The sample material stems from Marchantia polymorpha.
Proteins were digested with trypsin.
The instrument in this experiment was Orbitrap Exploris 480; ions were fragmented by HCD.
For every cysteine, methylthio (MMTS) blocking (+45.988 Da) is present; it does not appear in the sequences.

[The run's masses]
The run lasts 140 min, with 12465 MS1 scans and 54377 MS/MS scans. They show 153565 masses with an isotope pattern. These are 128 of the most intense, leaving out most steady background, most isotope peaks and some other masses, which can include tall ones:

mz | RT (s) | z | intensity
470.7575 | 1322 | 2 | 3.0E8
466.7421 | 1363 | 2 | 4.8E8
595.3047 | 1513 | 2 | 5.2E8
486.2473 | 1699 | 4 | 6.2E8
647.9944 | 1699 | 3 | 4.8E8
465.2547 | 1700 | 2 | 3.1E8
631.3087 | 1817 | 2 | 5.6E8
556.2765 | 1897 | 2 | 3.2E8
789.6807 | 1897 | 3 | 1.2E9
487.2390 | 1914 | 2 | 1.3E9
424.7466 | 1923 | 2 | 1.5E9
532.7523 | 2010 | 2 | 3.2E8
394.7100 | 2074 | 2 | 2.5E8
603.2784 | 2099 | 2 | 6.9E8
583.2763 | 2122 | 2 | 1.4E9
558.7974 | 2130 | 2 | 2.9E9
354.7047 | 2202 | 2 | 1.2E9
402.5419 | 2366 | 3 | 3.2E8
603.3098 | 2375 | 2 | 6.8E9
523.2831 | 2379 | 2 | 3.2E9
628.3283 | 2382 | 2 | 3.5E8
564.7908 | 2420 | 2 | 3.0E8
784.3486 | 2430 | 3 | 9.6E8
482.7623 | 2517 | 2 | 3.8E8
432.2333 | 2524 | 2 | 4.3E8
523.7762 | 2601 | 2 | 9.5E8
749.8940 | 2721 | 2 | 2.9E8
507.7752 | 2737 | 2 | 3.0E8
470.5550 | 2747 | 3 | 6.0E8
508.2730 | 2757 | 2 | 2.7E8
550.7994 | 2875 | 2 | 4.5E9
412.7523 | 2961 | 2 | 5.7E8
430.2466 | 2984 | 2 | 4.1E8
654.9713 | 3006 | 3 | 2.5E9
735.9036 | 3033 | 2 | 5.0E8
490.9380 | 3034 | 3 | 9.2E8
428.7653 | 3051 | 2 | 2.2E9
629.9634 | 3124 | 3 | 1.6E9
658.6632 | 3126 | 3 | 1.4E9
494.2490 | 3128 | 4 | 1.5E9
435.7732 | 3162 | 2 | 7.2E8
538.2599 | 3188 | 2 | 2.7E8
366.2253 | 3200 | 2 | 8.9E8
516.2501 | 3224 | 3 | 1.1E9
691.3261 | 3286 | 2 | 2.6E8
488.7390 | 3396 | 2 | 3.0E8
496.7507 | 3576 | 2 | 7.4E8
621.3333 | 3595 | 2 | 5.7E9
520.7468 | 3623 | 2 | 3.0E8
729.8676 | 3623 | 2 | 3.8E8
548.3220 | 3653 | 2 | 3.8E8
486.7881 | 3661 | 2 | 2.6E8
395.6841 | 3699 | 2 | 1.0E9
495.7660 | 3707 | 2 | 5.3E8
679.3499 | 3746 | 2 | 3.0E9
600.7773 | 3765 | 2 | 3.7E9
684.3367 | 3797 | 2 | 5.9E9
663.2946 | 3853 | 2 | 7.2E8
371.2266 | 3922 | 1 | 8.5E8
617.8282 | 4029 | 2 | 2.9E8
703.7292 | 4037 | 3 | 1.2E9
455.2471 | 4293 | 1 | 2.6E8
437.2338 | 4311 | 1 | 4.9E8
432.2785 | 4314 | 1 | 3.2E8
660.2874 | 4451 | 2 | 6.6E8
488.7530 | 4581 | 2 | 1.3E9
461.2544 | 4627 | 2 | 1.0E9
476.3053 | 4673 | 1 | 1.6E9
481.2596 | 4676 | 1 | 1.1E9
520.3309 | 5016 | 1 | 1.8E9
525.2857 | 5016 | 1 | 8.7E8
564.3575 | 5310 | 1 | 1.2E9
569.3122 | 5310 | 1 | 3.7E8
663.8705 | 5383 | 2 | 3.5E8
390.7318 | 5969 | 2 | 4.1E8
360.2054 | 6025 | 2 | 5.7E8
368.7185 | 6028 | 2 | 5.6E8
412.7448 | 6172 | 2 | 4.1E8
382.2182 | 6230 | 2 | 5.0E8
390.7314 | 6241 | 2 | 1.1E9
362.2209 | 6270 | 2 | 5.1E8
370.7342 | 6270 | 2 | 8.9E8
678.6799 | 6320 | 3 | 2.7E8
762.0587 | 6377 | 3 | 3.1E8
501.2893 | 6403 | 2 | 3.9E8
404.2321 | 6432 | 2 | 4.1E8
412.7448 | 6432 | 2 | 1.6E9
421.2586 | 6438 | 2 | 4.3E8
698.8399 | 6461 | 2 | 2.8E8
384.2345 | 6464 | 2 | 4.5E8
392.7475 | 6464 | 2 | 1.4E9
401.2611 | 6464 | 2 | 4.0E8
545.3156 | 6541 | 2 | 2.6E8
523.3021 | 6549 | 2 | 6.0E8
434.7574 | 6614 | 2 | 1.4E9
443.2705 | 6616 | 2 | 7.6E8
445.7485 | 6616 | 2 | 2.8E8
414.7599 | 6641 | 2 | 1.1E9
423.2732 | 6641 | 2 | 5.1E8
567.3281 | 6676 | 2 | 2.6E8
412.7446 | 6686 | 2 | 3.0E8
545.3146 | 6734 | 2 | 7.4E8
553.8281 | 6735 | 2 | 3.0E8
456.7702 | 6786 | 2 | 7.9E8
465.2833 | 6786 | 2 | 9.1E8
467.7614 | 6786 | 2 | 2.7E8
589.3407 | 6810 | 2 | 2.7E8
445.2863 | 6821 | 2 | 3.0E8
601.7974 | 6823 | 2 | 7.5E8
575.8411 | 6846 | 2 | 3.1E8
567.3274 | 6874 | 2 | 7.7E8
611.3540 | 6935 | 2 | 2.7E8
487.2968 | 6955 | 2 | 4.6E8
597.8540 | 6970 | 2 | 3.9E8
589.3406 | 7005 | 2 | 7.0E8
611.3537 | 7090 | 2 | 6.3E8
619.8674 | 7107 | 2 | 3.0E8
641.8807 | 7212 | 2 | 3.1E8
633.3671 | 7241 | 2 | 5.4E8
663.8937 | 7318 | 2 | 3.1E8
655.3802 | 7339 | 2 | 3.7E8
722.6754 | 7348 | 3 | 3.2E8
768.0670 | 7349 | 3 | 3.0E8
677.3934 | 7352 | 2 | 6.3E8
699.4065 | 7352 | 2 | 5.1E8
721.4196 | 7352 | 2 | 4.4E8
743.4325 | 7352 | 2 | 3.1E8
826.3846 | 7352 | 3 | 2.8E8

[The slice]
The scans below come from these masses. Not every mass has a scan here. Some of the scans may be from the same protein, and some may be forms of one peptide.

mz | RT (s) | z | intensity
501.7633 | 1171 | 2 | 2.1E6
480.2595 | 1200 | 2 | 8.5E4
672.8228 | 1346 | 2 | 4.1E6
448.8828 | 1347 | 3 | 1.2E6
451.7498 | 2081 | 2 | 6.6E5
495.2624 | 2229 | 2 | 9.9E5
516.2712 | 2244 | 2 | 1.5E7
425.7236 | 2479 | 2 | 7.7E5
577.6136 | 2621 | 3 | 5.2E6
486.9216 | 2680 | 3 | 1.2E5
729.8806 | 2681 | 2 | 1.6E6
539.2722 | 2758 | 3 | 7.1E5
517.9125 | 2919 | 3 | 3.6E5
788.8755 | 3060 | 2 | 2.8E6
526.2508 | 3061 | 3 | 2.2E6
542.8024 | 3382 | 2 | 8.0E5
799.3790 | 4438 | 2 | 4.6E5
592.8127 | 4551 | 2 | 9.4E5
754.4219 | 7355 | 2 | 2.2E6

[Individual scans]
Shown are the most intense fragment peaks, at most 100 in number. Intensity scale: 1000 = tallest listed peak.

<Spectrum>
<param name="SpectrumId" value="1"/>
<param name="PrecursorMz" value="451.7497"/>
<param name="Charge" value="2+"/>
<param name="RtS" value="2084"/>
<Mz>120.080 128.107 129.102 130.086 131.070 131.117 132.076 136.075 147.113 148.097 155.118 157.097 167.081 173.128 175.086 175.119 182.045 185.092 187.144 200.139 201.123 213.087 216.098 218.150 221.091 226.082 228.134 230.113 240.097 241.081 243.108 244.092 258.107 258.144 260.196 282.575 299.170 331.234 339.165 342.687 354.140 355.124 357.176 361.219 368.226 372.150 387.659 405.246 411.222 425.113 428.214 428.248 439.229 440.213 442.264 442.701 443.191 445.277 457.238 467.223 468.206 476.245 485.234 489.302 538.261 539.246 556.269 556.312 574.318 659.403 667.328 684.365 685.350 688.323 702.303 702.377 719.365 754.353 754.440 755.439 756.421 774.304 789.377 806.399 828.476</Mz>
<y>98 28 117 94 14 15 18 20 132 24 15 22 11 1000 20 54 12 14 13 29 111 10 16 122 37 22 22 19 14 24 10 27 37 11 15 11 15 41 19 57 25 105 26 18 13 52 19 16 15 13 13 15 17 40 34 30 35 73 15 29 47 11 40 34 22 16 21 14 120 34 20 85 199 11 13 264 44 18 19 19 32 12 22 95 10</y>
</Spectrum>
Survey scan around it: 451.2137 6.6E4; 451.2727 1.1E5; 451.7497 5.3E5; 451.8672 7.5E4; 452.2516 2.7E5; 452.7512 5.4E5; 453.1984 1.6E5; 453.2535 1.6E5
Fragment matches: y1+ +K = 147.113 | y2+ +A = 218.150 | y3+ +L = 331.234 | y4+ +N = 445.277 | y5+ +E = 574.318 | y6+ +Q = 702.377 | b2+ +SL = 201.123 | b6+ = 685.350 | y1-H2O+ = 129.102 | y1-NH3+ = 130.086 | y2-H2O+ = 200.139 | y4-NH3+ = 428.248 | y5-H2O+ = 556.312 | y6-H2O+ = 684.365 | y6-H2O++ = 342.687 | b4-H2O+ = 440.213 | a2+ = 173.128 | internal EN-CO = 216.098 | internal EN-H2O = 226.082 | internal NL = 228.134 | internal QE-CO = 230.113 | internal QE-H2O = 240.097 | internal EN = 244.092 | internal QE = 258.107 | internal NLA = 299.170 | internal ENL-H2O = 339.165 | internal QEN-H2O = 354.140 | internal ENL = 357.176 | internal QEN = 372.150 | internal ENLA = 428.214 | internal LQEN = 485.234
Sequence: SLQENLAK
Confidence in the match: high, 99%
Source protein: Uncharacterized protein (AXG93_773s1690, A0A176WA71)

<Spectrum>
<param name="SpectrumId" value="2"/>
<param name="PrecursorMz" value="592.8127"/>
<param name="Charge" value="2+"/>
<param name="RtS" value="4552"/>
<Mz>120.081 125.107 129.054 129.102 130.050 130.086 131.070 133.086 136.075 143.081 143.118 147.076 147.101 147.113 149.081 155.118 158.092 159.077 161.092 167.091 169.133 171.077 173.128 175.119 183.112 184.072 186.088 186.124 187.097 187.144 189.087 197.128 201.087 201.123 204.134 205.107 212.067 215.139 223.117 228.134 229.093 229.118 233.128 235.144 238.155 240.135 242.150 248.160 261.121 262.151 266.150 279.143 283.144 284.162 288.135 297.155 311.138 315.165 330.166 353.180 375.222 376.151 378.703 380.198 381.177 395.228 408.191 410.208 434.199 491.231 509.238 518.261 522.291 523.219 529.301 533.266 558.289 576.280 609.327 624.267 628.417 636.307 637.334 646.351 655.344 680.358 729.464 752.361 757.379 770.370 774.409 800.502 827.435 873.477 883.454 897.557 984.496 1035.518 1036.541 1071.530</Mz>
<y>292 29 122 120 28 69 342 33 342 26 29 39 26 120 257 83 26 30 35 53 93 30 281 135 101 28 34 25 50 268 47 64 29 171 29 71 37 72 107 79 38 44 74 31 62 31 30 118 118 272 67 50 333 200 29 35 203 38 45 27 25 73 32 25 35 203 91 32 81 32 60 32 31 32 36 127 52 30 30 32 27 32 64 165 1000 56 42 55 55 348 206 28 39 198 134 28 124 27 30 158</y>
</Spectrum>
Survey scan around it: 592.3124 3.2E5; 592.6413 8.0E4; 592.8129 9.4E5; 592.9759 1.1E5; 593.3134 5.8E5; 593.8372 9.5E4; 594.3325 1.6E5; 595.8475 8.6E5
Fragment matches: y1+ +K = 147.113 | y2+ +T = 248.160 | y3+ +F = 395.228 | y4+ +Y = 558.289 | y5+ +P = 655.344 | y6+ +D = 770.370 | y7+ +I = 883.454 | y8+ +T = 984.496 | y9+ +S = 1071.530 | b2+ +LS = 201.123 | y1-H2O+ = 129.102 | y1-NH3+ = 130.086 | y5-H2O+ = 637.334 | y6-H2O+ = 752.361 | b2-H2O+ = 183.112 | b3-H2O+ = 284.162 | b6-H2O+ = 609.327 | a2+ = 173.128 | internal ST-CO = 161.092 | internal ST-H2O = 171.077 | internal TI-CO = 187.144 | internal ST = 189.087 | internal TI-H2O = 197.128 | internal TI = 215.139 | internal ID = 229.118 | internal PY-CO = 233.128 | internal PY = 261.121 | internal YF-CO = 283.144 | internal YF = 311.138 | internal TID = 330.166 | internal DPY = 376.151 | internal PYF = 408.191 | internal PYFT = 509.238 | internal DPYF = 523.219 | imm. F = 120.081 | imm. Y = 136.075
Sequence: LSTIDPYFTK
Confidence in the match: high, 99%
Source protein: UDP-arabinopyranose mutase (AXG93_3217s1280, A0A176VXV8)

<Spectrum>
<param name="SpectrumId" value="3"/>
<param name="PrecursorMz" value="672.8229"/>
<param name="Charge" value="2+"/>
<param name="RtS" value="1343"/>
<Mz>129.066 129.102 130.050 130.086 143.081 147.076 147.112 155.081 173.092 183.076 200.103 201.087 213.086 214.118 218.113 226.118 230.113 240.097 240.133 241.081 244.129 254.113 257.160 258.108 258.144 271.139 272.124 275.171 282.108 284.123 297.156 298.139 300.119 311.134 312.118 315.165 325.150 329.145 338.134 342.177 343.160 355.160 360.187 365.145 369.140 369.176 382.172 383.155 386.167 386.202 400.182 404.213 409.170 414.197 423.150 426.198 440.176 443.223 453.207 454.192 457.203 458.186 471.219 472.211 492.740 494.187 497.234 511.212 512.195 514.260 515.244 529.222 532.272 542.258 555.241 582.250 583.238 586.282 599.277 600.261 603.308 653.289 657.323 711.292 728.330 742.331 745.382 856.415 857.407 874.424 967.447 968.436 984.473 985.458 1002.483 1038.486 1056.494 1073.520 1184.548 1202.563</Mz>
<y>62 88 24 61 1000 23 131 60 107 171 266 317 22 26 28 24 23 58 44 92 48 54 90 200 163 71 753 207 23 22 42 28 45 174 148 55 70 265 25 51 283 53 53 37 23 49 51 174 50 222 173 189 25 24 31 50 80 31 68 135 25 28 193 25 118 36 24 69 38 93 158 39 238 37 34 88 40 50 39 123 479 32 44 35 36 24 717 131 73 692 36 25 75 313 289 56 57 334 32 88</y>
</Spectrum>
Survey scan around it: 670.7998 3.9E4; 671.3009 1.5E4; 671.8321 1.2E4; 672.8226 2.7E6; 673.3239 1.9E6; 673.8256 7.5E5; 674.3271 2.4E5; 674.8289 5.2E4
Fragment matches: y1+ +K = 147.112 | y2+ +Q = 275.171 | y3+ +E = 404.213 | y4+ +Q = 532.272 | y5+ +A = 603.308 | y7+ +AA = 745.382 | y8+ +E = 874.424 | y9+ +Q = 1002.483 | y10+ +A = 1073.520 | y11+ +E = 1202.563 | b2+ +AA = 143.081 | b3+ +E = 272.124 | b4+ +A = 343.160 | b5+ +Q = 471.219 | b6+ +E = 600.261 | b8+ +AA = 742.331 | y1-H2O+ = 129.102 | y1-NH3+ = 130.086 | y2-H2O+ = 257.160 | y2-NH3+ = 258.144 | y3-H2O+ = 386.202 | y4-H2O+ = 514.260 | y4-NH3+ = 515.244 | y5-NH3+ = 586.282 | y6-NH3+ = 657.323 | y8-H2O+ = 856.415 | y9-H2O+ = 984.473 | y9-NH3+ = 985.458 | y9-H2O++ = 492.740 | y10-NH3+ = 1056.494 | y11-H2O+ = 1184.548 | b3-H2O+ = 254.113 | b4-H2O+ = 325.150 | b5-H2O+ = 453.207 | b5-NH3+ = 454.192 | b6-H2O+ = 582.250 | b6-NH3+ = 583.238 | b7-H2O+ = 653.289 | a3+ = 244.129 | a4+ = 315.165 | a5+ = 443.223 | internal AE-CO = 173.092 | internal AE-H2O = 183.076 | internal AQ = 200.103 | internal AE = 201.087 | internal AAA = 214.118 | internal QE-CO = 230.113 | internal QE-H2O = 240.097 | internal QE = 258.108 | internal AAQ = 271.139 | internal EAQ-H2O = 311.134 | internal EAQ = 329.145 | internal AAAQ = 342.177 | internal QEQ = 386.167 | internal AEAQ = 400.182 | internal AQEQ = 457.203 | internal EAQE = 458.186
Sequence: AAEAQEAAAQEQK
Confidence in the match: high, 99%
Source protein: Uncharacterized protein (AXG93_773s1690, A0A176WA71)

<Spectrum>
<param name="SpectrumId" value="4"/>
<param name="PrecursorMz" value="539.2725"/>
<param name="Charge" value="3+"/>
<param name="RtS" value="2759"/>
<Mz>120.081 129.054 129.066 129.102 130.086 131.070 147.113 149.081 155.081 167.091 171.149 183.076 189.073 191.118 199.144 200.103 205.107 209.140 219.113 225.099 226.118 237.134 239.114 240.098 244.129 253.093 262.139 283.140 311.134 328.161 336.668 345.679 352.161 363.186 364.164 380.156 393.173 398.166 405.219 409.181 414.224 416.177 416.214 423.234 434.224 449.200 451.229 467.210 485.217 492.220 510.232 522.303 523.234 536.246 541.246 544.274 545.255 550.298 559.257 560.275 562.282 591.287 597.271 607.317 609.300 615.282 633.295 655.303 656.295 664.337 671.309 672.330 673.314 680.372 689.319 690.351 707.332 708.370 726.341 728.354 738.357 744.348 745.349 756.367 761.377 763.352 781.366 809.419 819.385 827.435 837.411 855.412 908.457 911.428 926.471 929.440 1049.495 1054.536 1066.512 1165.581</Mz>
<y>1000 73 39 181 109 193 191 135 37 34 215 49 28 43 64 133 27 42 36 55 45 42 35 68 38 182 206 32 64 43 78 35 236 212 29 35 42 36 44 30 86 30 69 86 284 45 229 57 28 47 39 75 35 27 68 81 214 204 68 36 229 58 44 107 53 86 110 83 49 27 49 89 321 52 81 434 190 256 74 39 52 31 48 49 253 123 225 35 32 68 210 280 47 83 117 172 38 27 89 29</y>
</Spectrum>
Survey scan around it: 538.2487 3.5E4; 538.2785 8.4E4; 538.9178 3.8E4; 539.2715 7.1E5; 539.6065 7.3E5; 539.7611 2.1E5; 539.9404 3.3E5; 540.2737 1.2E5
Fragment matches: y1+ +K = 147.113 | y2+ +D = 262.139 | y3+ +T = 363.186 | y4+ +A = 434.224 | y5+ +Q = 562.282 | y7+ +AQ = 761.377 | y10+ +GTF = 1066.512 | y11+ +V = 1165.581 | b2+ +VV = 199.144 | b4+ +DH = 451.229 | b4++ = 226.118 | b5+ +V = 550.298 | b6+ +G = 607.317 | b7+ +T = 708.370 | b9+ +FA = 926.471 | b10+ +Q = 1054.536 | y1-H2O+ = 129.102 | y1-NH3+ = 130.086 | y2-H2O+ = 244.129 | y4-H2O+ = 416.214 | y5-H2O+ = 544.274 | y5-NH3+ = 545.255 | y6-H2O+ = 672.330 | y6-NH3+ = 673.314 | y6-H2O++ = 336.668 | y7-NH3+ = 744.348 | y10-NH3+ = 1049.495 | b14-H2O++ = 726.341 | a2+ = 171.149 | a4+ = 423.234 | a5+ = 522.303 | a7+ = 680.372 | internal FA-CO = 191.118 | internal AQ = 200.103 | internal HV-CO = 209.140 | internal FA = 219.113 | internal DH-CO = 225.099 | internal HV = 237.134 | internal DH = 253.093 | internal AQQ = 328.161 | internal VDH = 352.161 | internal DHVG = 409.181 | internal QATD = 416.177 | imm. F = 120.081
Sequence: VVDHVGTFAQQATDK
Confidence in the match: high, 99%
Source protein: Uncharacterized protein (AXG93_773s1690, A0A176WA71)

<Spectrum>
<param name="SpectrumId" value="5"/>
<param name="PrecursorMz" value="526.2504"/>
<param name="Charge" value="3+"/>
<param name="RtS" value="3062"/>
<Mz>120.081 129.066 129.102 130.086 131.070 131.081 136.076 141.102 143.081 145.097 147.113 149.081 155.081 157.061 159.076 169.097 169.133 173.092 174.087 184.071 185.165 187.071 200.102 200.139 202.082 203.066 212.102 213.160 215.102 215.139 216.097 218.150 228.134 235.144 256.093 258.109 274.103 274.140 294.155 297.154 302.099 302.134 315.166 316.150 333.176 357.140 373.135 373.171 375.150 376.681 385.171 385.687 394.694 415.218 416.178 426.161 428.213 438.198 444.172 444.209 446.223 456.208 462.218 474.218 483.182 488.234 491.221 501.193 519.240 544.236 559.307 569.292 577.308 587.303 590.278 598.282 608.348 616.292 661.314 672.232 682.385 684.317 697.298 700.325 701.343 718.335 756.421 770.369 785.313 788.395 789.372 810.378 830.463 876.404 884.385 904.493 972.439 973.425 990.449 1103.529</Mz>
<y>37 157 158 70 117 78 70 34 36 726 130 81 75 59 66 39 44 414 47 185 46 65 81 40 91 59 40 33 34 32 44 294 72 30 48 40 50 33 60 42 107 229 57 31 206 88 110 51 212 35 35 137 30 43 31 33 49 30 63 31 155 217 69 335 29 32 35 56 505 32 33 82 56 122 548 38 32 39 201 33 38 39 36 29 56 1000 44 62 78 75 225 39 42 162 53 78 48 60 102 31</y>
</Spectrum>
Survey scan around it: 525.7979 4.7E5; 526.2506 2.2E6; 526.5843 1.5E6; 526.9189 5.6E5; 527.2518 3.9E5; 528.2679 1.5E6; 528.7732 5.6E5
Fragment matches: y1+ +K = 147.113 | y2+ +A = 218.150 | y3+ +D = 333.176 | y4+ +E = 462.218 | y5+ +G = 519.240 | y6+ +A = 590.278 | y7+ +A = 661.314 | y8+ +G = 718.335 | y9+ +A = 789.372 | y10+ +S = 876.404 | y11+ +N = 990.449 | y12+ +I = 1103.529 | b2+ +TA = 173.092 | b4+ +SD = 375.150 | b5+ +V = 474.218 | b6+ +I = 587.303 | b7+ +N = 701.343 | y1-H2O+ = 129.102 | y1-NH3+ = 130.086 | y2-H2O+ = 200.139 | y3-H2O+ = 315.166 | y3-NH3+ = 316.150 | y4-H2O+ = 444.209 | y8-H2O+ = 700.325 | y11-H2O+ = 972.439 | y11-NH3+ = 973.425 | b2-H2O+ = 155.081 | b4-H2O+ = 357.140 | b5-H2O+ = 456.208 | b6-H2O+ = 569.292 | b7-NH3+ = 684.317 | b8-H2O+ = 770.369 | a2+ = 145.097 | a5+ = 446.223 | a6+ = 559.307 | internal AG = 129.066 | internal AS-CO = 131.081 | internal AA = 143.081 | internal AS = 159.076 | internal NS-CO = 174.087 | internal NS-H2O = 184.071 | internal VI-CO = 185.165 | internal GE = 187.071 | internal AGA = 200.102 | internal NS = 202.082 | internal SD = 203.066 | internal VI = 213.160 | internal DV = 215.102 | internal SAG = 216.097 | internal IN = 228.134 | internal ASD-H2O = 256.093 | internal AGE = 258.109 | internal ASD = 274.103 | internal GED = 302.099 | internal SDV = 302.134 | internal AGED = 373.135 | internal ASDV = 373.171 | internal SDVI = 415.218
Sequence: TASDVINSAGAAGEDAK
Confidence in the match: high, 99%
Source protein: Uncharacterized protein (AXG93_773s1690, A0A176WA71)

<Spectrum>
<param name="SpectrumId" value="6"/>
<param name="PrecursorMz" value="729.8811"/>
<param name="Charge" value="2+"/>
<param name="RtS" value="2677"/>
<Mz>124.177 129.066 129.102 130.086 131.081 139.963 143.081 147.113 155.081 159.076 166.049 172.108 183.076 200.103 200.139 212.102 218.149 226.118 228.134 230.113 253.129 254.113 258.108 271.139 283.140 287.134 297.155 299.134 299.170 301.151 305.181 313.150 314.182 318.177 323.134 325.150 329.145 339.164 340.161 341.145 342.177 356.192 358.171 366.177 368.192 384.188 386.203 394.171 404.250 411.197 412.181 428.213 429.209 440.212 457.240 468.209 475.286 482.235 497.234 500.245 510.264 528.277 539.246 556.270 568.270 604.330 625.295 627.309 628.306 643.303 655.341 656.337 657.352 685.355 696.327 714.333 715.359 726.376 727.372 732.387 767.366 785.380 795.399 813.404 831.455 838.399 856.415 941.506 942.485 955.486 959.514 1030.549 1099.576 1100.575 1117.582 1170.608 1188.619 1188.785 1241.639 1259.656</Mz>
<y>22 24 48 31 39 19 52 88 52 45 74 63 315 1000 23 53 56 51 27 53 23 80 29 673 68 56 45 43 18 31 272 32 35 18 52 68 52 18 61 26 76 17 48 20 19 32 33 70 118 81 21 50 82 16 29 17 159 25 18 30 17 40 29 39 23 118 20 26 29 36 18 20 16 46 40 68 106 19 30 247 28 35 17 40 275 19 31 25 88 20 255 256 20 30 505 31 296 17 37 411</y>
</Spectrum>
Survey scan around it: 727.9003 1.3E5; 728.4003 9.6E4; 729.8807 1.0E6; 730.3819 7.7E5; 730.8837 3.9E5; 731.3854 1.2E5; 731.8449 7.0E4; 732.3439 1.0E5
Fragment matches: y1+ +K = 147.113 | y2+ +A = 218.149 | y3+ +S = 305.181 | y4+ +V = 404.250 | y5+ +A = 475.286 | y6+ +E = 604.330 | y7+ +Q = 732.387 | y8+ +V = 831.455 | y9+ +Q = 959.514 | y10+ +A = 1030.549 | y11+ +S = 1117.582 | y12+ +A = 1188.619 | y13+ +A = 1259.656 | b2+ +AQ = 200.103 | b3+ +A = 271.139 | b4+ +A = 342.177 | b5+ +S = 429.209 | b6+ +A = 500.245 | b7+ +Q = 628.306 | b8+ +V = 727.372 | y1-H2O+ = 129.102 | y1-NH3+ = 130.086 | y2-H2O+ = 200.139 | y7-NH3+ = 715.359 | y9-H2O+ = 941.506 | y9-NH3+ = 942.485 | y11-H2O+ = 1099.576 | y12-H2O+ = 1170.608 | y13-H2O+ = 1241.639 | y14-H2O++ = 685.355 | b2-NH3+ = 183.076 | b3-H2O+ = 253.129 | b3-NH3+ = 254.113 | b4-NH3+ = 325.150 | b5-H2O+ = 411.197 | b5-NH3+ = 412.181 | b6-H2O+ = 482.235 | b9-NH3+ = 838.399 | a2+ = 172.108 | a4+ = 314.182 | internal AS-CO = 131.081 | internal AA = 143.081 | internal AS = 159.076 | internal AAS-H2O = 212.102 | internal QV = 228.134 | internal AAS = 230.113 | internal QE = 258.108 | internal SAQ = 287.134 | internal AQV = 299.170 | internal AASA = 301.151 | internal QEA = 329.145 | internal QVQ = 356.192 | internal QAAS = 358.171 | internal SAQV = 386.203 | internal VQEA = 428.213
Sequence: AQAASAQVQEAVSAK
Confidence in the match: high, 99%
Source protein: Uncharacterized protein (AXG93_773s1690, A0A176WA71)

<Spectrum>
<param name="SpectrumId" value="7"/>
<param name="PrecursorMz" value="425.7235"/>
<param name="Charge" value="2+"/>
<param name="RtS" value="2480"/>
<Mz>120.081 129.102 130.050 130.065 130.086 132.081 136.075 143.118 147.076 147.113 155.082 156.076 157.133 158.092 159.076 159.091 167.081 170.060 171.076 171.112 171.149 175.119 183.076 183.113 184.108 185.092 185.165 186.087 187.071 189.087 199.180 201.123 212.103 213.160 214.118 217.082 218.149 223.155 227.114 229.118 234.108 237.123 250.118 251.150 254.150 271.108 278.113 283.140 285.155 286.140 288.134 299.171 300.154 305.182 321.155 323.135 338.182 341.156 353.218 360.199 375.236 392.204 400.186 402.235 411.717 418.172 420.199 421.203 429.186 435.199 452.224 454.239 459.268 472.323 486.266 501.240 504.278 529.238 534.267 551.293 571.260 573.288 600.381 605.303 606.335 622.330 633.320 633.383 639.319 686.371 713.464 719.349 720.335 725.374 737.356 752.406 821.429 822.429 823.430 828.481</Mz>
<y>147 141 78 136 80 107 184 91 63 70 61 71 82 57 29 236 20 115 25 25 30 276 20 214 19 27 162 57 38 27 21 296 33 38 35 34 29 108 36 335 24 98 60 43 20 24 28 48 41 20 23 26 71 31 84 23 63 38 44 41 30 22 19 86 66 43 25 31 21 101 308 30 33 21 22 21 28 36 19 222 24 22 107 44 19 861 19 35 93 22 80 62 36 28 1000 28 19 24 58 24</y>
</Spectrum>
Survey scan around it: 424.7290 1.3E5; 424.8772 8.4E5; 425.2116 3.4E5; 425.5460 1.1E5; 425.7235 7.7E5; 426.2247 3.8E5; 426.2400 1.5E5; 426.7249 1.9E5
Fragment matches: y1+ +R = 175.119 | y2+ +Y = 338.182 | y3+ +N = 452.224 | y4+ +V = 551.293 | y5+ +A = 622.330 | y6+ +D = 737.356 | b2+ +LD = 229.118 | b3+ +A = 300.154 | y1-NH3+ = 158.092 | y2-NH3+ = 321.155 | y3-NH3+ = 435.199 | y4-NH3+ = 534.267 | y5-NH3+ = 605.303 | y6-H2O+ = 719.349 | y6-NH3+ = 720.335 | a2+ = 201.123 | internal AV-CO = 143.118 | internal DA-CO = 159.076 | internal AV = 171.112 | internal DA = 187.071 | internal VN = 214.118 | internal NY-CO = 250.118 | internal NY = 278.113 | internal AVN = 285.155 | internal DAV = 286.140 | imm. Y = 136.075
Sequence: LDAVNYR
Confidence in the match: high, 99%
Source protein: Uncharacterized protein (AXG93_1154s1460, A0A176WTT7)

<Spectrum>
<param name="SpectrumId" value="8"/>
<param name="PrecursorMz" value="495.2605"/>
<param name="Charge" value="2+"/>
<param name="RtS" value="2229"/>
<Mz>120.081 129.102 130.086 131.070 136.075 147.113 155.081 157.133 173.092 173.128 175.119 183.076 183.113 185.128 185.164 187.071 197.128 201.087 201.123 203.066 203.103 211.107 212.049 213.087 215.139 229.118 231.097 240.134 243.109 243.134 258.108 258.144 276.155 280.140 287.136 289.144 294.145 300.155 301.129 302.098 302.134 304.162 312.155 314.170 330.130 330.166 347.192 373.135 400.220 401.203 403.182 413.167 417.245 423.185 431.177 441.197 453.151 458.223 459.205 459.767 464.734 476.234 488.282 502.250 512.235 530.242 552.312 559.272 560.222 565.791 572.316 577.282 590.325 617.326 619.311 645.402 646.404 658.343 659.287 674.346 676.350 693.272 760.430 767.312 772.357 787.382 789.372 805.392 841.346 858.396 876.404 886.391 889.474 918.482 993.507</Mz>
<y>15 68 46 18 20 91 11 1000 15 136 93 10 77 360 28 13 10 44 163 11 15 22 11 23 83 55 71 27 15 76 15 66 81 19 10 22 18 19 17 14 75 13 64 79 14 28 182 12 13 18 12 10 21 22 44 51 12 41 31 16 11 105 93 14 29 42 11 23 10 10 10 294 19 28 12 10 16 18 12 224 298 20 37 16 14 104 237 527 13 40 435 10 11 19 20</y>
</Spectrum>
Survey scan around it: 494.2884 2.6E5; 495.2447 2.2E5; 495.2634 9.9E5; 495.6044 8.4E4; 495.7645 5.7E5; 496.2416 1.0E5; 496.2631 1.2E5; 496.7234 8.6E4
Fragment matches: y1+ +K = 147.113 | y2+ +E = 276.155 | y3+ +A = 347.192 | y4+ +E = 476.234 | y5+ +T = 577.282 | y5++ = 289.144 | y6+ +V = 676.350 | y7+ +E = 805.392 | y8+ +L = 918.482 | b2+ +AL = 185.128 | b3+ +E = 314.170 | y1-H2O+ = 129.102 | y1-NH3+ = 130.086 | y2-H2O+ = 258.144 | y3-NH3+ = 330.166 | y4-H2O+ = 458.223 | y4-NH3+ = 459.205 | y5-H2O+ = 559.272 | y5-H2O++ = 280.140 | y6-H2O+ = 658.343 | y7-H2O+ = 787.382 | a2+ = 157.133 | internal EA-CO = 173.092 | internal EA-H2O = 183.076 | internal EA = 201.087 | internal TE-CO = 203.103 | internal EV-H2O = 211.107 | internal TE-H2O = 213.087 | internal LE-CO = 215.139 | internal EV = 229.118 | internal TE = 231.097 | internal LE = 243.134 | internal TEA = 302.134 | internal EAE = 330.130 | internal VTEA = 401.203 | internal TEAE = 431.177
Sequence: ALEVTEAEK
Confidence in the match: high, 99%
Source protein: Uncharacterized protein (AXG93_1154s1460, A0A176WTT7)
Probable second peptide in the scan: ISDGEALER, charge 2, m/z 495.25; its peaks: y1+ = 175.119 | b2+ = 201.123 | y2+ = 304.162 | y3+ = 417.245 | y4+ = 488.282 | y5+ = 617.326 | y6+ = 674.346 | y7+ = 789.372 | y8+ = 876.404

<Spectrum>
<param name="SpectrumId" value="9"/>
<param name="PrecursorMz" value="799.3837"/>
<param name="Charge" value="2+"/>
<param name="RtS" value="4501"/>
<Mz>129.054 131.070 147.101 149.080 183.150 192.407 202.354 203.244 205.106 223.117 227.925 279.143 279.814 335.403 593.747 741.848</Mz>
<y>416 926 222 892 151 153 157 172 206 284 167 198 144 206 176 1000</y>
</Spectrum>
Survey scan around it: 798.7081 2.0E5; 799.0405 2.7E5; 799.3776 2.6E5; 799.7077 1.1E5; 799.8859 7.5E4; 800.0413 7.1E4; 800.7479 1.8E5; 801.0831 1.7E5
Fragment matches: no ion series assigned
Sequence: unknown

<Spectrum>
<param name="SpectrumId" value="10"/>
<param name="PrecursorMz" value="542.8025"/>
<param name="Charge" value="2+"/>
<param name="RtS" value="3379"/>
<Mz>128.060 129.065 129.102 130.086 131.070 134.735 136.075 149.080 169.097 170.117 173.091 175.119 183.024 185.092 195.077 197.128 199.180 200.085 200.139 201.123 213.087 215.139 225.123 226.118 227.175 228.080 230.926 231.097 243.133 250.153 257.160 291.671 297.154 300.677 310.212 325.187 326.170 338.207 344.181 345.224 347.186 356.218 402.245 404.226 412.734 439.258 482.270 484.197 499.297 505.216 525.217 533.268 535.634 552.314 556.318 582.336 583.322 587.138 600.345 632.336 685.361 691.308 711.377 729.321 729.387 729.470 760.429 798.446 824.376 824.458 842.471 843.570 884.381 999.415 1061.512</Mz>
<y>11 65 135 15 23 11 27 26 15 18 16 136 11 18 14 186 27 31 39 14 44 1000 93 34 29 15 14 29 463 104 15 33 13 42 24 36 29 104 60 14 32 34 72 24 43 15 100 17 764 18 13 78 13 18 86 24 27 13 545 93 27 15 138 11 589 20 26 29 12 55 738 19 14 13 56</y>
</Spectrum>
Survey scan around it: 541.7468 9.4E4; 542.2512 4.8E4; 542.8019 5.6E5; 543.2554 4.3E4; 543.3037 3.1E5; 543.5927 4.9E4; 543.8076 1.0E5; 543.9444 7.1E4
Fragment matches: y1+ +R = 175.119 | y3+ +AV = 345.224 | y4+ +G = 402.245 | y5+ +P = 499.297 | y5++ = 250.153 | y6+ +T = 600.345 | y6++ = 300.677 | y7+ +E = 729.387 | y8+ +L = 842.471 | b2+ +EI = 243.133 | b3+ +L = 356.218 | y2-NH3+ = 257.160 | y5-NH3+ = 482.270 | y6-H2O+ = 582.336 | y6-NH3+ = 583.322 | y6-H2O++ = 291.671 | y7-H2O+ = 711.377 | y8-H2O+ = 824.458 | y8-H2O++ = 412.734 | b2-H2O+ = 225.123 | b3-H2O+ = 338.207 | a2+ = 215.139 | internal GA = 129.065 | internal IL-CO = 199.180 | internal ET-H2O = 213.087 | internal PGA = 226.118 | internal IL = 227.175 | internal ET = 231.097 | internal PGAV = 325.187 | internal LET-H2O = 326.170 | internal LET = 344.181
Sequence: EILETPGAVR
Confidence in the match: high, 99%
Source protein: Protein unc-45 homolog B (Mp_5g21860, A0AAF6BKX3)

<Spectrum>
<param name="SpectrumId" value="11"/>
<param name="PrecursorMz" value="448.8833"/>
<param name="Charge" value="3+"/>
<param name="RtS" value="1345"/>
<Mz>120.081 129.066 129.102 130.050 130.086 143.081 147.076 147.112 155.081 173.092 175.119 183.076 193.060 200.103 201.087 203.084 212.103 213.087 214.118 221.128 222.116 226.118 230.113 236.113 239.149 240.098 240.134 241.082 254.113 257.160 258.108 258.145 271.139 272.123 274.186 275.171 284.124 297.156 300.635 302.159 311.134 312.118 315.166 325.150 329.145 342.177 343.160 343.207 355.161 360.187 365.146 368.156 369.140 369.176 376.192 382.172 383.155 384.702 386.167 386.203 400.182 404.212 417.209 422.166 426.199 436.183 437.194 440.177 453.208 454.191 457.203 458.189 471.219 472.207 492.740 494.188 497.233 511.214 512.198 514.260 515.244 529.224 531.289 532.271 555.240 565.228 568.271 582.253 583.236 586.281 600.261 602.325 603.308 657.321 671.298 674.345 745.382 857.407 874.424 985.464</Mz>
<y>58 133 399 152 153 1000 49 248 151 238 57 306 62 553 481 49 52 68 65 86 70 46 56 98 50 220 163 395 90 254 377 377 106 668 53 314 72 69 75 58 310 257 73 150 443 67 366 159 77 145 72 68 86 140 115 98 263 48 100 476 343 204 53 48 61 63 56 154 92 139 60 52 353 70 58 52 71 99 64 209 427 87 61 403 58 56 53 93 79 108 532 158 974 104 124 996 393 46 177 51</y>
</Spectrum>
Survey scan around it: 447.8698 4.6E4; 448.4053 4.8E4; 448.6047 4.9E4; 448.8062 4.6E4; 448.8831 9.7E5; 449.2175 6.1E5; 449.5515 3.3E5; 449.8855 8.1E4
The same neutral mass as scan 3, at another charge and at about the same time. The peaks in common include that scan's b6+, y1+, y2+, y3+, y4+, y5+, y7+ and y8+.
Fragment matches: y1+ +K = 147.112 | y2+ +Q = 275.171 | y3+ +E = 404.212 | y4+ +Q = 532.271 | y5+ +A = 603.308 | y5++ = 302.159 | y6+ +A = 674.345 | y7+ +A = 745.382 | y8+ +E = 874.424 | b2+ +AA = 143.081 | b3+ +E = 272.123 | b4+ +A = 343.160 | b5+ +Q = 471.219 | b6+ +E = 600.261 | b7+ +A = 671.298 | y1-H2O+ = 129.102 | y1-NH3+ = 130.086 | y2-H2O+ = 257.160 | y2-NH3+ = 258.145 | y3-H2O+ = 386.203 | y4-H2O+ = 514.260 | y4-NH3+ = 515.244 | y5-NH3+ = 586.281 | y6-NH3+ = 657.321 | y9-NH3+ = 985.464 | y9-H2O++ = 492.740 | b3-H2O+ = 254.113 | b4-H2O+ = 325.150 | b5-H2O+ = 453.208 | b5-NH3+ = 454.191 | b6-H2O+ = 582.253 | b6-NH3+ = 583.236 | a4+ = 315.166 | internal AE-CO = 173.092 | internal AE-H2O = 183.076 | internal AQ = 200.103 | internal AE = 201.087 | internal AAA = 214.118 | internal QE-CO = 230.113 | internal QE-H2O = 240.098 | internal QE = 258.108 | internal AAQ = 271.139 | internal EAQ-H2O = 311.134 | internal EAQ = 329.145 | internal AAAQ = 342.177 | internal QEQ-H2O = 368.156 | internal QEQ = 386.167 | internal AEAQ = 400.182 | internal AQEQ = 457.203 | internal EAQE = 458.189
Sequence: AAEAQEAAAQEQK
Confidence in the match: high, 99%
Source protein: Uncharacterized protein (AXG93_773s1690, A0A176WA71)

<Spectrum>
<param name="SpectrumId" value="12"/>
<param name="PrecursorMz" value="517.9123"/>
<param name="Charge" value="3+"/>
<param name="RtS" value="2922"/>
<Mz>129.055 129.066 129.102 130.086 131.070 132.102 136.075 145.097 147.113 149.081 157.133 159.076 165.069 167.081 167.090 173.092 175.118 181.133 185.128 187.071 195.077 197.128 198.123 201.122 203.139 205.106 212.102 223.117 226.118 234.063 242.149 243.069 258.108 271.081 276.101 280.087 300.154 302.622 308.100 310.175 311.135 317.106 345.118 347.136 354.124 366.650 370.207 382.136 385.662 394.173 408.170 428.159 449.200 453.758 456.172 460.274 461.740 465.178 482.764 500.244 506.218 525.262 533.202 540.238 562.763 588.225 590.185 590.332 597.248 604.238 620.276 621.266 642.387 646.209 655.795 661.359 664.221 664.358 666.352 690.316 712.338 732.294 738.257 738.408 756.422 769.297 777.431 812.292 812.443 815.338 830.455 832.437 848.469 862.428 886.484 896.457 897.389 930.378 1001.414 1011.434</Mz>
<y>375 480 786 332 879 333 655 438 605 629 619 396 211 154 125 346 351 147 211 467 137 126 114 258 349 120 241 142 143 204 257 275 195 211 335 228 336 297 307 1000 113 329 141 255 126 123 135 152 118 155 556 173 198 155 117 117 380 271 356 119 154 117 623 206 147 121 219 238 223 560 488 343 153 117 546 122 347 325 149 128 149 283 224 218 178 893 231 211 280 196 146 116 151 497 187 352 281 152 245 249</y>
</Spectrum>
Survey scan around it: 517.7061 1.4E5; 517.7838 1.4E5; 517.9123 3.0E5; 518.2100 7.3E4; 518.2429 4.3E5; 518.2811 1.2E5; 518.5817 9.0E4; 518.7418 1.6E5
Fragment matches: y1+ +K = 147.113 | y2+ +Y = 310.175 | y5+ +GDD = 597.248 | y7+ +GD = 769.297 | y8+ +K = 897.389 | y8++ = 449.200 | y9+ +N = 1011.434 | y9++ = 506.218 | y10++ +L = 562.763 | y11++ +D = 620.276 | y12++ +A = 655.795 | y13++ +L = 712.338 | b2+ +GA = 129.066 | b3+ +L = 242.149 | y1-H2O+ = 129.102 | y1-NH3+ = 130.086 | internal LAD = 300.154 | imm. Y = 136.075
Sequence: GALADLNKGDGDDYK
Confidence in the match: high, 99%
Source protein: Protein unc-45 homolog B (Mp_5g21860, A0AAF6BKX3)

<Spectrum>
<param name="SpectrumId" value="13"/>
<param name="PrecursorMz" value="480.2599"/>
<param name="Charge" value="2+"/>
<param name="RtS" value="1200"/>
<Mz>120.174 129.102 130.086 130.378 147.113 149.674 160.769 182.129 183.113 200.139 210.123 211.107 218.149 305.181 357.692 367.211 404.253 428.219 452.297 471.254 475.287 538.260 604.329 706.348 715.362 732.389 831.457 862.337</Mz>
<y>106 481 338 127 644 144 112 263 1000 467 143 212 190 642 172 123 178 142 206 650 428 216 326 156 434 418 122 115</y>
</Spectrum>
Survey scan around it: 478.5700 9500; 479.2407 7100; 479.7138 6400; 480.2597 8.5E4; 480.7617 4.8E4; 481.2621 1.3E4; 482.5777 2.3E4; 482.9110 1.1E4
Relative to scan 6, the neutral mass is about 499.24 Da lighter. Shared peaks include that scan's y1+, y2+, y3+, y4+, y5+, y6+, y7+ and y8+.
Fragment matches: y1+ +K = 147.113 | y2+ +A = 218.149 | y3+ +S = 305.181 | y4+ +V = 404.253 | y5+ +A = 475.287 | y6+ +E = 604.329 | y7+ +Q = 732.389 | y8+ +V = 831.457 | y1-H2O+ = 129.102 | y1-NH3+ = 130.086 | y7-NH3+ = 715.362 | y7-H2O++ = 357.692 | b2-H2O+ = 210.123 | b2-NH3+ = 211.107 | b5-H2O+ = 538.260 | a2+ = 200.139 | precursor-H2O++ = 471.254
Sequence: QVQEAVSAK
Confidence in the match: high, 99%
Source protein: Uncharacterized protein (AXG93_773s1690, A0A176WA71)

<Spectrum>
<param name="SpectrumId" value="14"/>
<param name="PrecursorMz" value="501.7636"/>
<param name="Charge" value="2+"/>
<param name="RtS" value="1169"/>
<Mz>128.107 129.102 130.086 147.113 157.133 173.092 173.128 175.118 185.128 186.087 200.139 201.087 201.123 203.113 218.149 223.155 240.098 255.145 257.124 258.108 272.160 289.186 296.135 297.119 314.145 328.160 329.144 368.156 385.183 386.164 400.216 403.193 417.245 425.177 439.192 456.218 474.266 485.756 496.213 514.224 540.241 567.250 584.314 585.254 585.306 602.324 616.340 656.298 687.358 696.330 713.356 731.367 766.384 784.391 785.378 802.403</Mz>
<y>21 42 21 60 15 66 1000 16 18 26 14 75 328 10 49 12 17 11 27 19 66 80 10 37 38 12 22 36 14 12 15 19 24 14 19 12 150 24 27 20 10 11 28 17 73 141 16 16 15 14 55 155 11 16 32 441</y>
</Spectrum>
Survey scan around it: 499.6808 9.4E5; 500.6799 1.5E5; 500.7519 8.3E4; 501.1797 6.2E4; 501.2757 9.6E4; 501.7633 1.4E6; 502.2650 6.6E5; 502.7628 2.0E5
Fragment matches: y1+ +K = 147.113 | y2+ +A = 218.149 | y3+ +A = 289.186 | y4+ +Q = 417.245 | y5+ +G = 474.266 | y6+ +Q = 602.324 | y7+ +E = 731.367 | y8+ +A = 802.403 | b2+ +SL = 201.123 | b3+ +A = 272.160 | b8+ = 785.378 | y1-H2O+ = 129.102 | y1-NH3+ = 130.086 | y2-H2O+ = 200.139 | y4-NH3+ = 400.216 | y7-H2O+ = 713.356 | y8-H2O+ = 784.391 | b7-H2O+ = 696.330 | a2+ = 173.128 | internal LA-CO = 157.133 | internal AE-CO = 173.092 | internal LA = 185.128 | internal QG = 186.087 | internal AE = 201.087 | internal EQ-H2O = 240.098 | internal GQA = 257.124 | internal EQ = 258.108 | internal QGQ = 314.145 | internal GQAA = 328.160 | internal AEQ = 329.144 | internal QGQA = 385.183 | internal AEQG = 386.164
Sequence: SLAEQGQAAK
Confidence in the match: high, 99%
Source protein: Uncharacterized protein (AXG93_773s1690, A0A176WA71)

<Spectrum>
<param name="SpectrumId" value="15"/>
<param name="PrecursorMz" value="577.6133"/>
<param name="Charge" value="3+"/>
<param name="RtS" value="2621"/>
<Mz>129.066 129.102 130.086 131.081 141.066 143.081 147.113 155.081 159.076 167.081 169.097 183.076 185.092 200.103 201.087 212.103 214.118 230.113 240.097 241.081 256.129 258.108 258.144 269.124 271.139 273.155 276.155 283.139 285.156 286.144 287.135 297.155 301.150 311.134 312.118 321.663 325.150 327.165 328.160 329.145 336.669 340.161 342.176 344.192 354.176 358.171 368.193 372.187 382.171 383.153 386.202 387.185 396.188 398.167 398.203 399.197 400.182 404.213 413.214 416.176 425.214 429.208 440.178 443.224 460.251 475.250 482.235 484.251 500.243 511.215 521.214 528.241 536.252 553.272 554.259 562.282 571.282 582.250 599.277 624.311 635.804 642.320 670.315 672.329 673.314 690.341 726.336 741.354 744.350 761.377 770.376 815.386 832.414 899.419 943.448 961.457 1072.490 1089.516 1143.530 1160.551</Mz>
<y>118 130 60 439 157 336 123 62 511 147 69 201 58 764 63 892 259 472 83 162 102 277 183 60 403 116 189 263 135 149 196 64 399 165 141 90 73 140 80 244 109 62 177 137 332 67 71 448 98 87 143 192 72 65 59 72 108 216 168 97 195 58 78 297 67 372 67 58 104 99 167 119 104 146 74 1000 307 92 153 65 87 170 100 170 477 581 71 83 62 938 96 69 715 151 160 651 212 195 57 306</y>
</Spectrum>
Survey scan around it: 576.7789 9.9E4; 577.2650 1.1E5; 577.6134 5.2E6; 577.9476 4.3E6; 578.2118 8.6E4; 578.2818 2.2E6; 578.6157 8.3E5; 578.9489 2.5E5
Fragment matches: y1+ +K = 147.113 | y2+ +E = 276.155 | y3+ +Q = 404.213 | y4+ +A = 475.250 | y5+ +S = 562.282 | y6+ +Q = 690.341 | y7+ +A = 761.377 | y8+ +A = 832.414 | y9+ +E = 961.457 | y10+ +Q = 1089.516 | y11+ +A = 1160.551 | b2+ +AS = 159.076 | b3+ +A = 230.113 | b4+ +A = 301.150 | b5+ +A = 372.187 | b6+ +A = 443.224 | b7+ +Q = 571.282 | b8+ +A = 642.320 | b9+ +Q = 770.376 | b10+ +E = 899.419 | y1-H2O+ = 129.102 | y1-NH3+ = 130.086 | y2-H2O+ = 258.144 | y3-H2O+ = 386.202 | y3-NH3+ = 387.185 | y6-H2O+ = 672.329 | y6-NH3+ = 673.314 | y6-H2O++ = 336.669 | y7-NH3+ = 744.350 | y8-NH3+ = 815.386 | y9-H2O+ = 943.448 | y10-NH3+ = 1072.490 | y10-H2O++ = 536.252 | y11-NH3+ = 1143.530 | y12-H2O++ = 635.804 | b2-H2O+ = 141.066 | b3-H2O+ = 212.103 | b4-H2O+ = 283.139 | b5-H2O+ = 354.176 | b6-H2O+ = 425.214 | b7-H2O+ = 553.272 | b7-NH3+ = 554.259 | b8-H2O+ = 624.311 | a2+ = 131.081 | a4+ = 273.155 | a5+ = 344.192 | internal AA = 143.081 | internal EA-H2O = 183.076 | internal AQ = 200.103 | internal EA = 201.087 | internal AAA = 214.118 | internal QE-H2O = 240.097 | internal QE = 258.108 | internal AQS-H2O = 269.124 | internal AAQ = 271.139 | internal AAAA = 285.156 | internal AQS = 287.135 | internal AQE-H2O = 311.134 | internal QAQ = 328.160 | internal AQE = 329.145 | internal AAAQ = 342.176 | internal AAQS = 358.171 | internal AQAQ = 399.197 | internal AQEA = 400.182 | internal SAQE = 416.176
Sequence: ASAAAAQAQEAAQSAQEK
Confidence in the match: high, 99%
Source protein: Uncharacterized protein (AXG93_773s1690, A0A176WA71)

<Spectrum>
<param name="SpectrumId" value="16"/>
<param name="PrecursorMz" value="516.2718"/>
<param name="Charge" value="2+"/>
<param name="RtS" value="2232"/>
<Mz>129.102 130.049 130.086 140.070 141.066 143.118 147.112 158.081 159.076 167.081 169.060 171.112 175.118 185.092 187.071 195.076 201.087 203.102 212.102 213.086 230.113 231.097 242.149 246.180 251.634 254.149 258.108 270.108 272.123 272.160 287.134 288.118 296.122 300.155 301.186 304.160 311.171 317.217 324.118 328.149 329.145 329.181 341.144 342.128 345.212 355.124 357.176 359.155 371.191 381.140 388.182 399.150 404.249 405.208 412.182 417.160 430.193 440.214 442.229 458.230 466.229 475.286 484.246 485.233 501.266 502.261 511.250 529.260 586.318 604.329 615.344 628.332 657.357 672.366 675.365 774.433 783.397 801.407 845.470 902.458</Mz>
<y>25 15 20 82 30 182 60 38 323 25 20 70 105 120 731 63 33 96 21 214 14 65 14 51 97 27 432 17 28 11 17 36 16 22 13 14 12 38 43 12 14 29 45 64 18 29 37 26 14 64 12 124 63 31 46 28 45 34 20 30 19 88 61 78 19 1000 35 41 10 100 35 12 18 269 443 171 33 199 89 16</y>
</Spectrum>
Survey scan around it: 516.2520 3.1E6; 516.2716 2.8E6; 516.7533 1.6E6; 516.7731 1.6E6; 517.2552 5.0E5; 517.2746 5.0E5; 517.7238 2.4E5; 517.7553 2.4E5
Fragment matches: y1+ +K = 147.112 | y2+ +V = 246.180 | y3+ +A = 317.217 | y4+ +S = 404.249 | y5+ +A = 475.286 | y6+ +E = 604.329 | y7+ +A = 675.365 | y8+ +V = 774.433 | y9+ +A = 845.470 | b2+ +DA = 187.071 | b3+ +A = 258.108 | b4+ +V = 357.176 | y1-H2O+ = 129.102 | y1-NH3+ = 130.086 | y6-H2O+ = 586.318 | y7-H2O+ = 657.357 | y7-H2O++ = 329.181 | b2-H2O+ = 169.060 | a2+ = 159.076 | a3+ = 230.113 | internal AV-CO = 143.118 | internal AV = 171.112 | internal AE = 201.087 | internal AAV = 242.149 | internal EAS-H2O = 270.108 | internal AEA = 272.123 | internal EAS = 288.118 | internal VAE = 300.155 | internal AEAS = 359.155 | internal AVAE = 371.191
Sequence: DAAVAEASAVK
Confidence in the match: high, 99%
Source protein: Uncharacterized protein (AXG93_773s1690, A0A176WA71)
Probable second peptide in the scan: ETEGIPTER, charge 2, m/z 516.25; its peaks: y1+ = 175.118 | b2+ = 231.097 | y2+ = 304.160 | y3+ = 405.208 | b4+ = 417.160 | y4+ = 502.261 | y5+ = 615.344 | y6+ = 672.366 | y7+ = 801.407 | y8+ = 902.458

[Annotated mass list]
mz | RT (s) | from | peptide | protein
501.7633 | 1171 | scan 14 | SLAEQGQAAK | Uncharacterized protein (A0A176WA71)
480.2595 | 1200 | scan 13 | QVQEAVSAK | Uncharacterized protein (A0A176WA71)
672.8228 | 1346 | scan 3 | AAEAQEAAAQEQK | Uncharacterized protein (A0A176WA71)
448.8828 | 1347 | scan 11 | AAEAQEAAAQEQK | Uncharacterized protein (A0A176WA71)
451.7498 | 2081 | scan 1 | SLQENLAK | Uncharacterized protein (A0A176WA71)
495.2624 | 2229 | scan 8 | ALEVTEAEK | Uncharacterized protein (A0A176WTT7)
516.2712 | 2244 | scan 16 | DAAVAEASAVK | Uncharacterized protein (A0A176WA71)
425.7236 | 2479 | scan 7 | LDAVNYR | Uncharacterized protein (A0A176WTT7)
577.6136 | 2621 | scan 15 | ASAAAAQAQEAAQSAQEK | Uncharacterized protein (A0A176WA71)
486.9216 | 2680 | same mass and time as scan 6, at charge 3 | AQAASAQVQEAVSAK | Uncharacterized protein (A0A176WA71)
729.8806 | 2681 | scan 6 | AQAASAQVQEAVSAK | Uncharacterized protein (A0A176WA71)
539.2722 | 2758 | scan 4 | VVDHVGTFAQQATDK | Uncharacterized protein (A0A176WA71)
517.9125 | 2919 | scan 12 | GALADLNKGDGDDYK | Protein unc-45 homolog B (A0AAF6BKX3)
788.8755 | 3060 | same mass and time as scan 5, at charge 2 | TASDVINSAGAAGEDAK | Uncharacterized protein (A0A176WA71)
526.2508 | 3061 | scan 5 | TASDVINSAGAAGEDAK | Uncharacterized protein (A0A176WA71)
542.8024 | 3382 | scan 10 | EILETPGAVR | Protein unc-45 homolog B (A0AAF6BKX3)
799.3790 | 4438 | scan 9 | unknown | -
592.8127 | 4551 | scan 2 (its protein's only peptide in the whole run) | LSTIDPYFTK | UDP-arabinopyranose mutase (A0A176VXV8) (rests on one peptide)
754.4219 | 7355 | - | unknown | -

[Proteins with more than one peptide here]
- Scans 1, 3, 4, 5, 6, 11, 13, 14, 15 and 16: 9 peptides of Uncharacterized protein (AXG93_773s1690, A0A176WA71). These scans cover residues 21-37, 72-86, 104-111 and 219-285 of its 310 residues.
- Scans 7 and 8: 2 peptides of Uncharacterized protein (AXG93_1154s1460, A0A176WTT7). These scans cover residues 352-358 and 362-370 of its 706 residues.
- Scans 10 and 12: 2 peptides of Protein unc-45 homolog B (Mp_5g21860, A0AAF6BKX3). These scans cover residues 1078-1087 and 2058-2072 of its 2131 residues.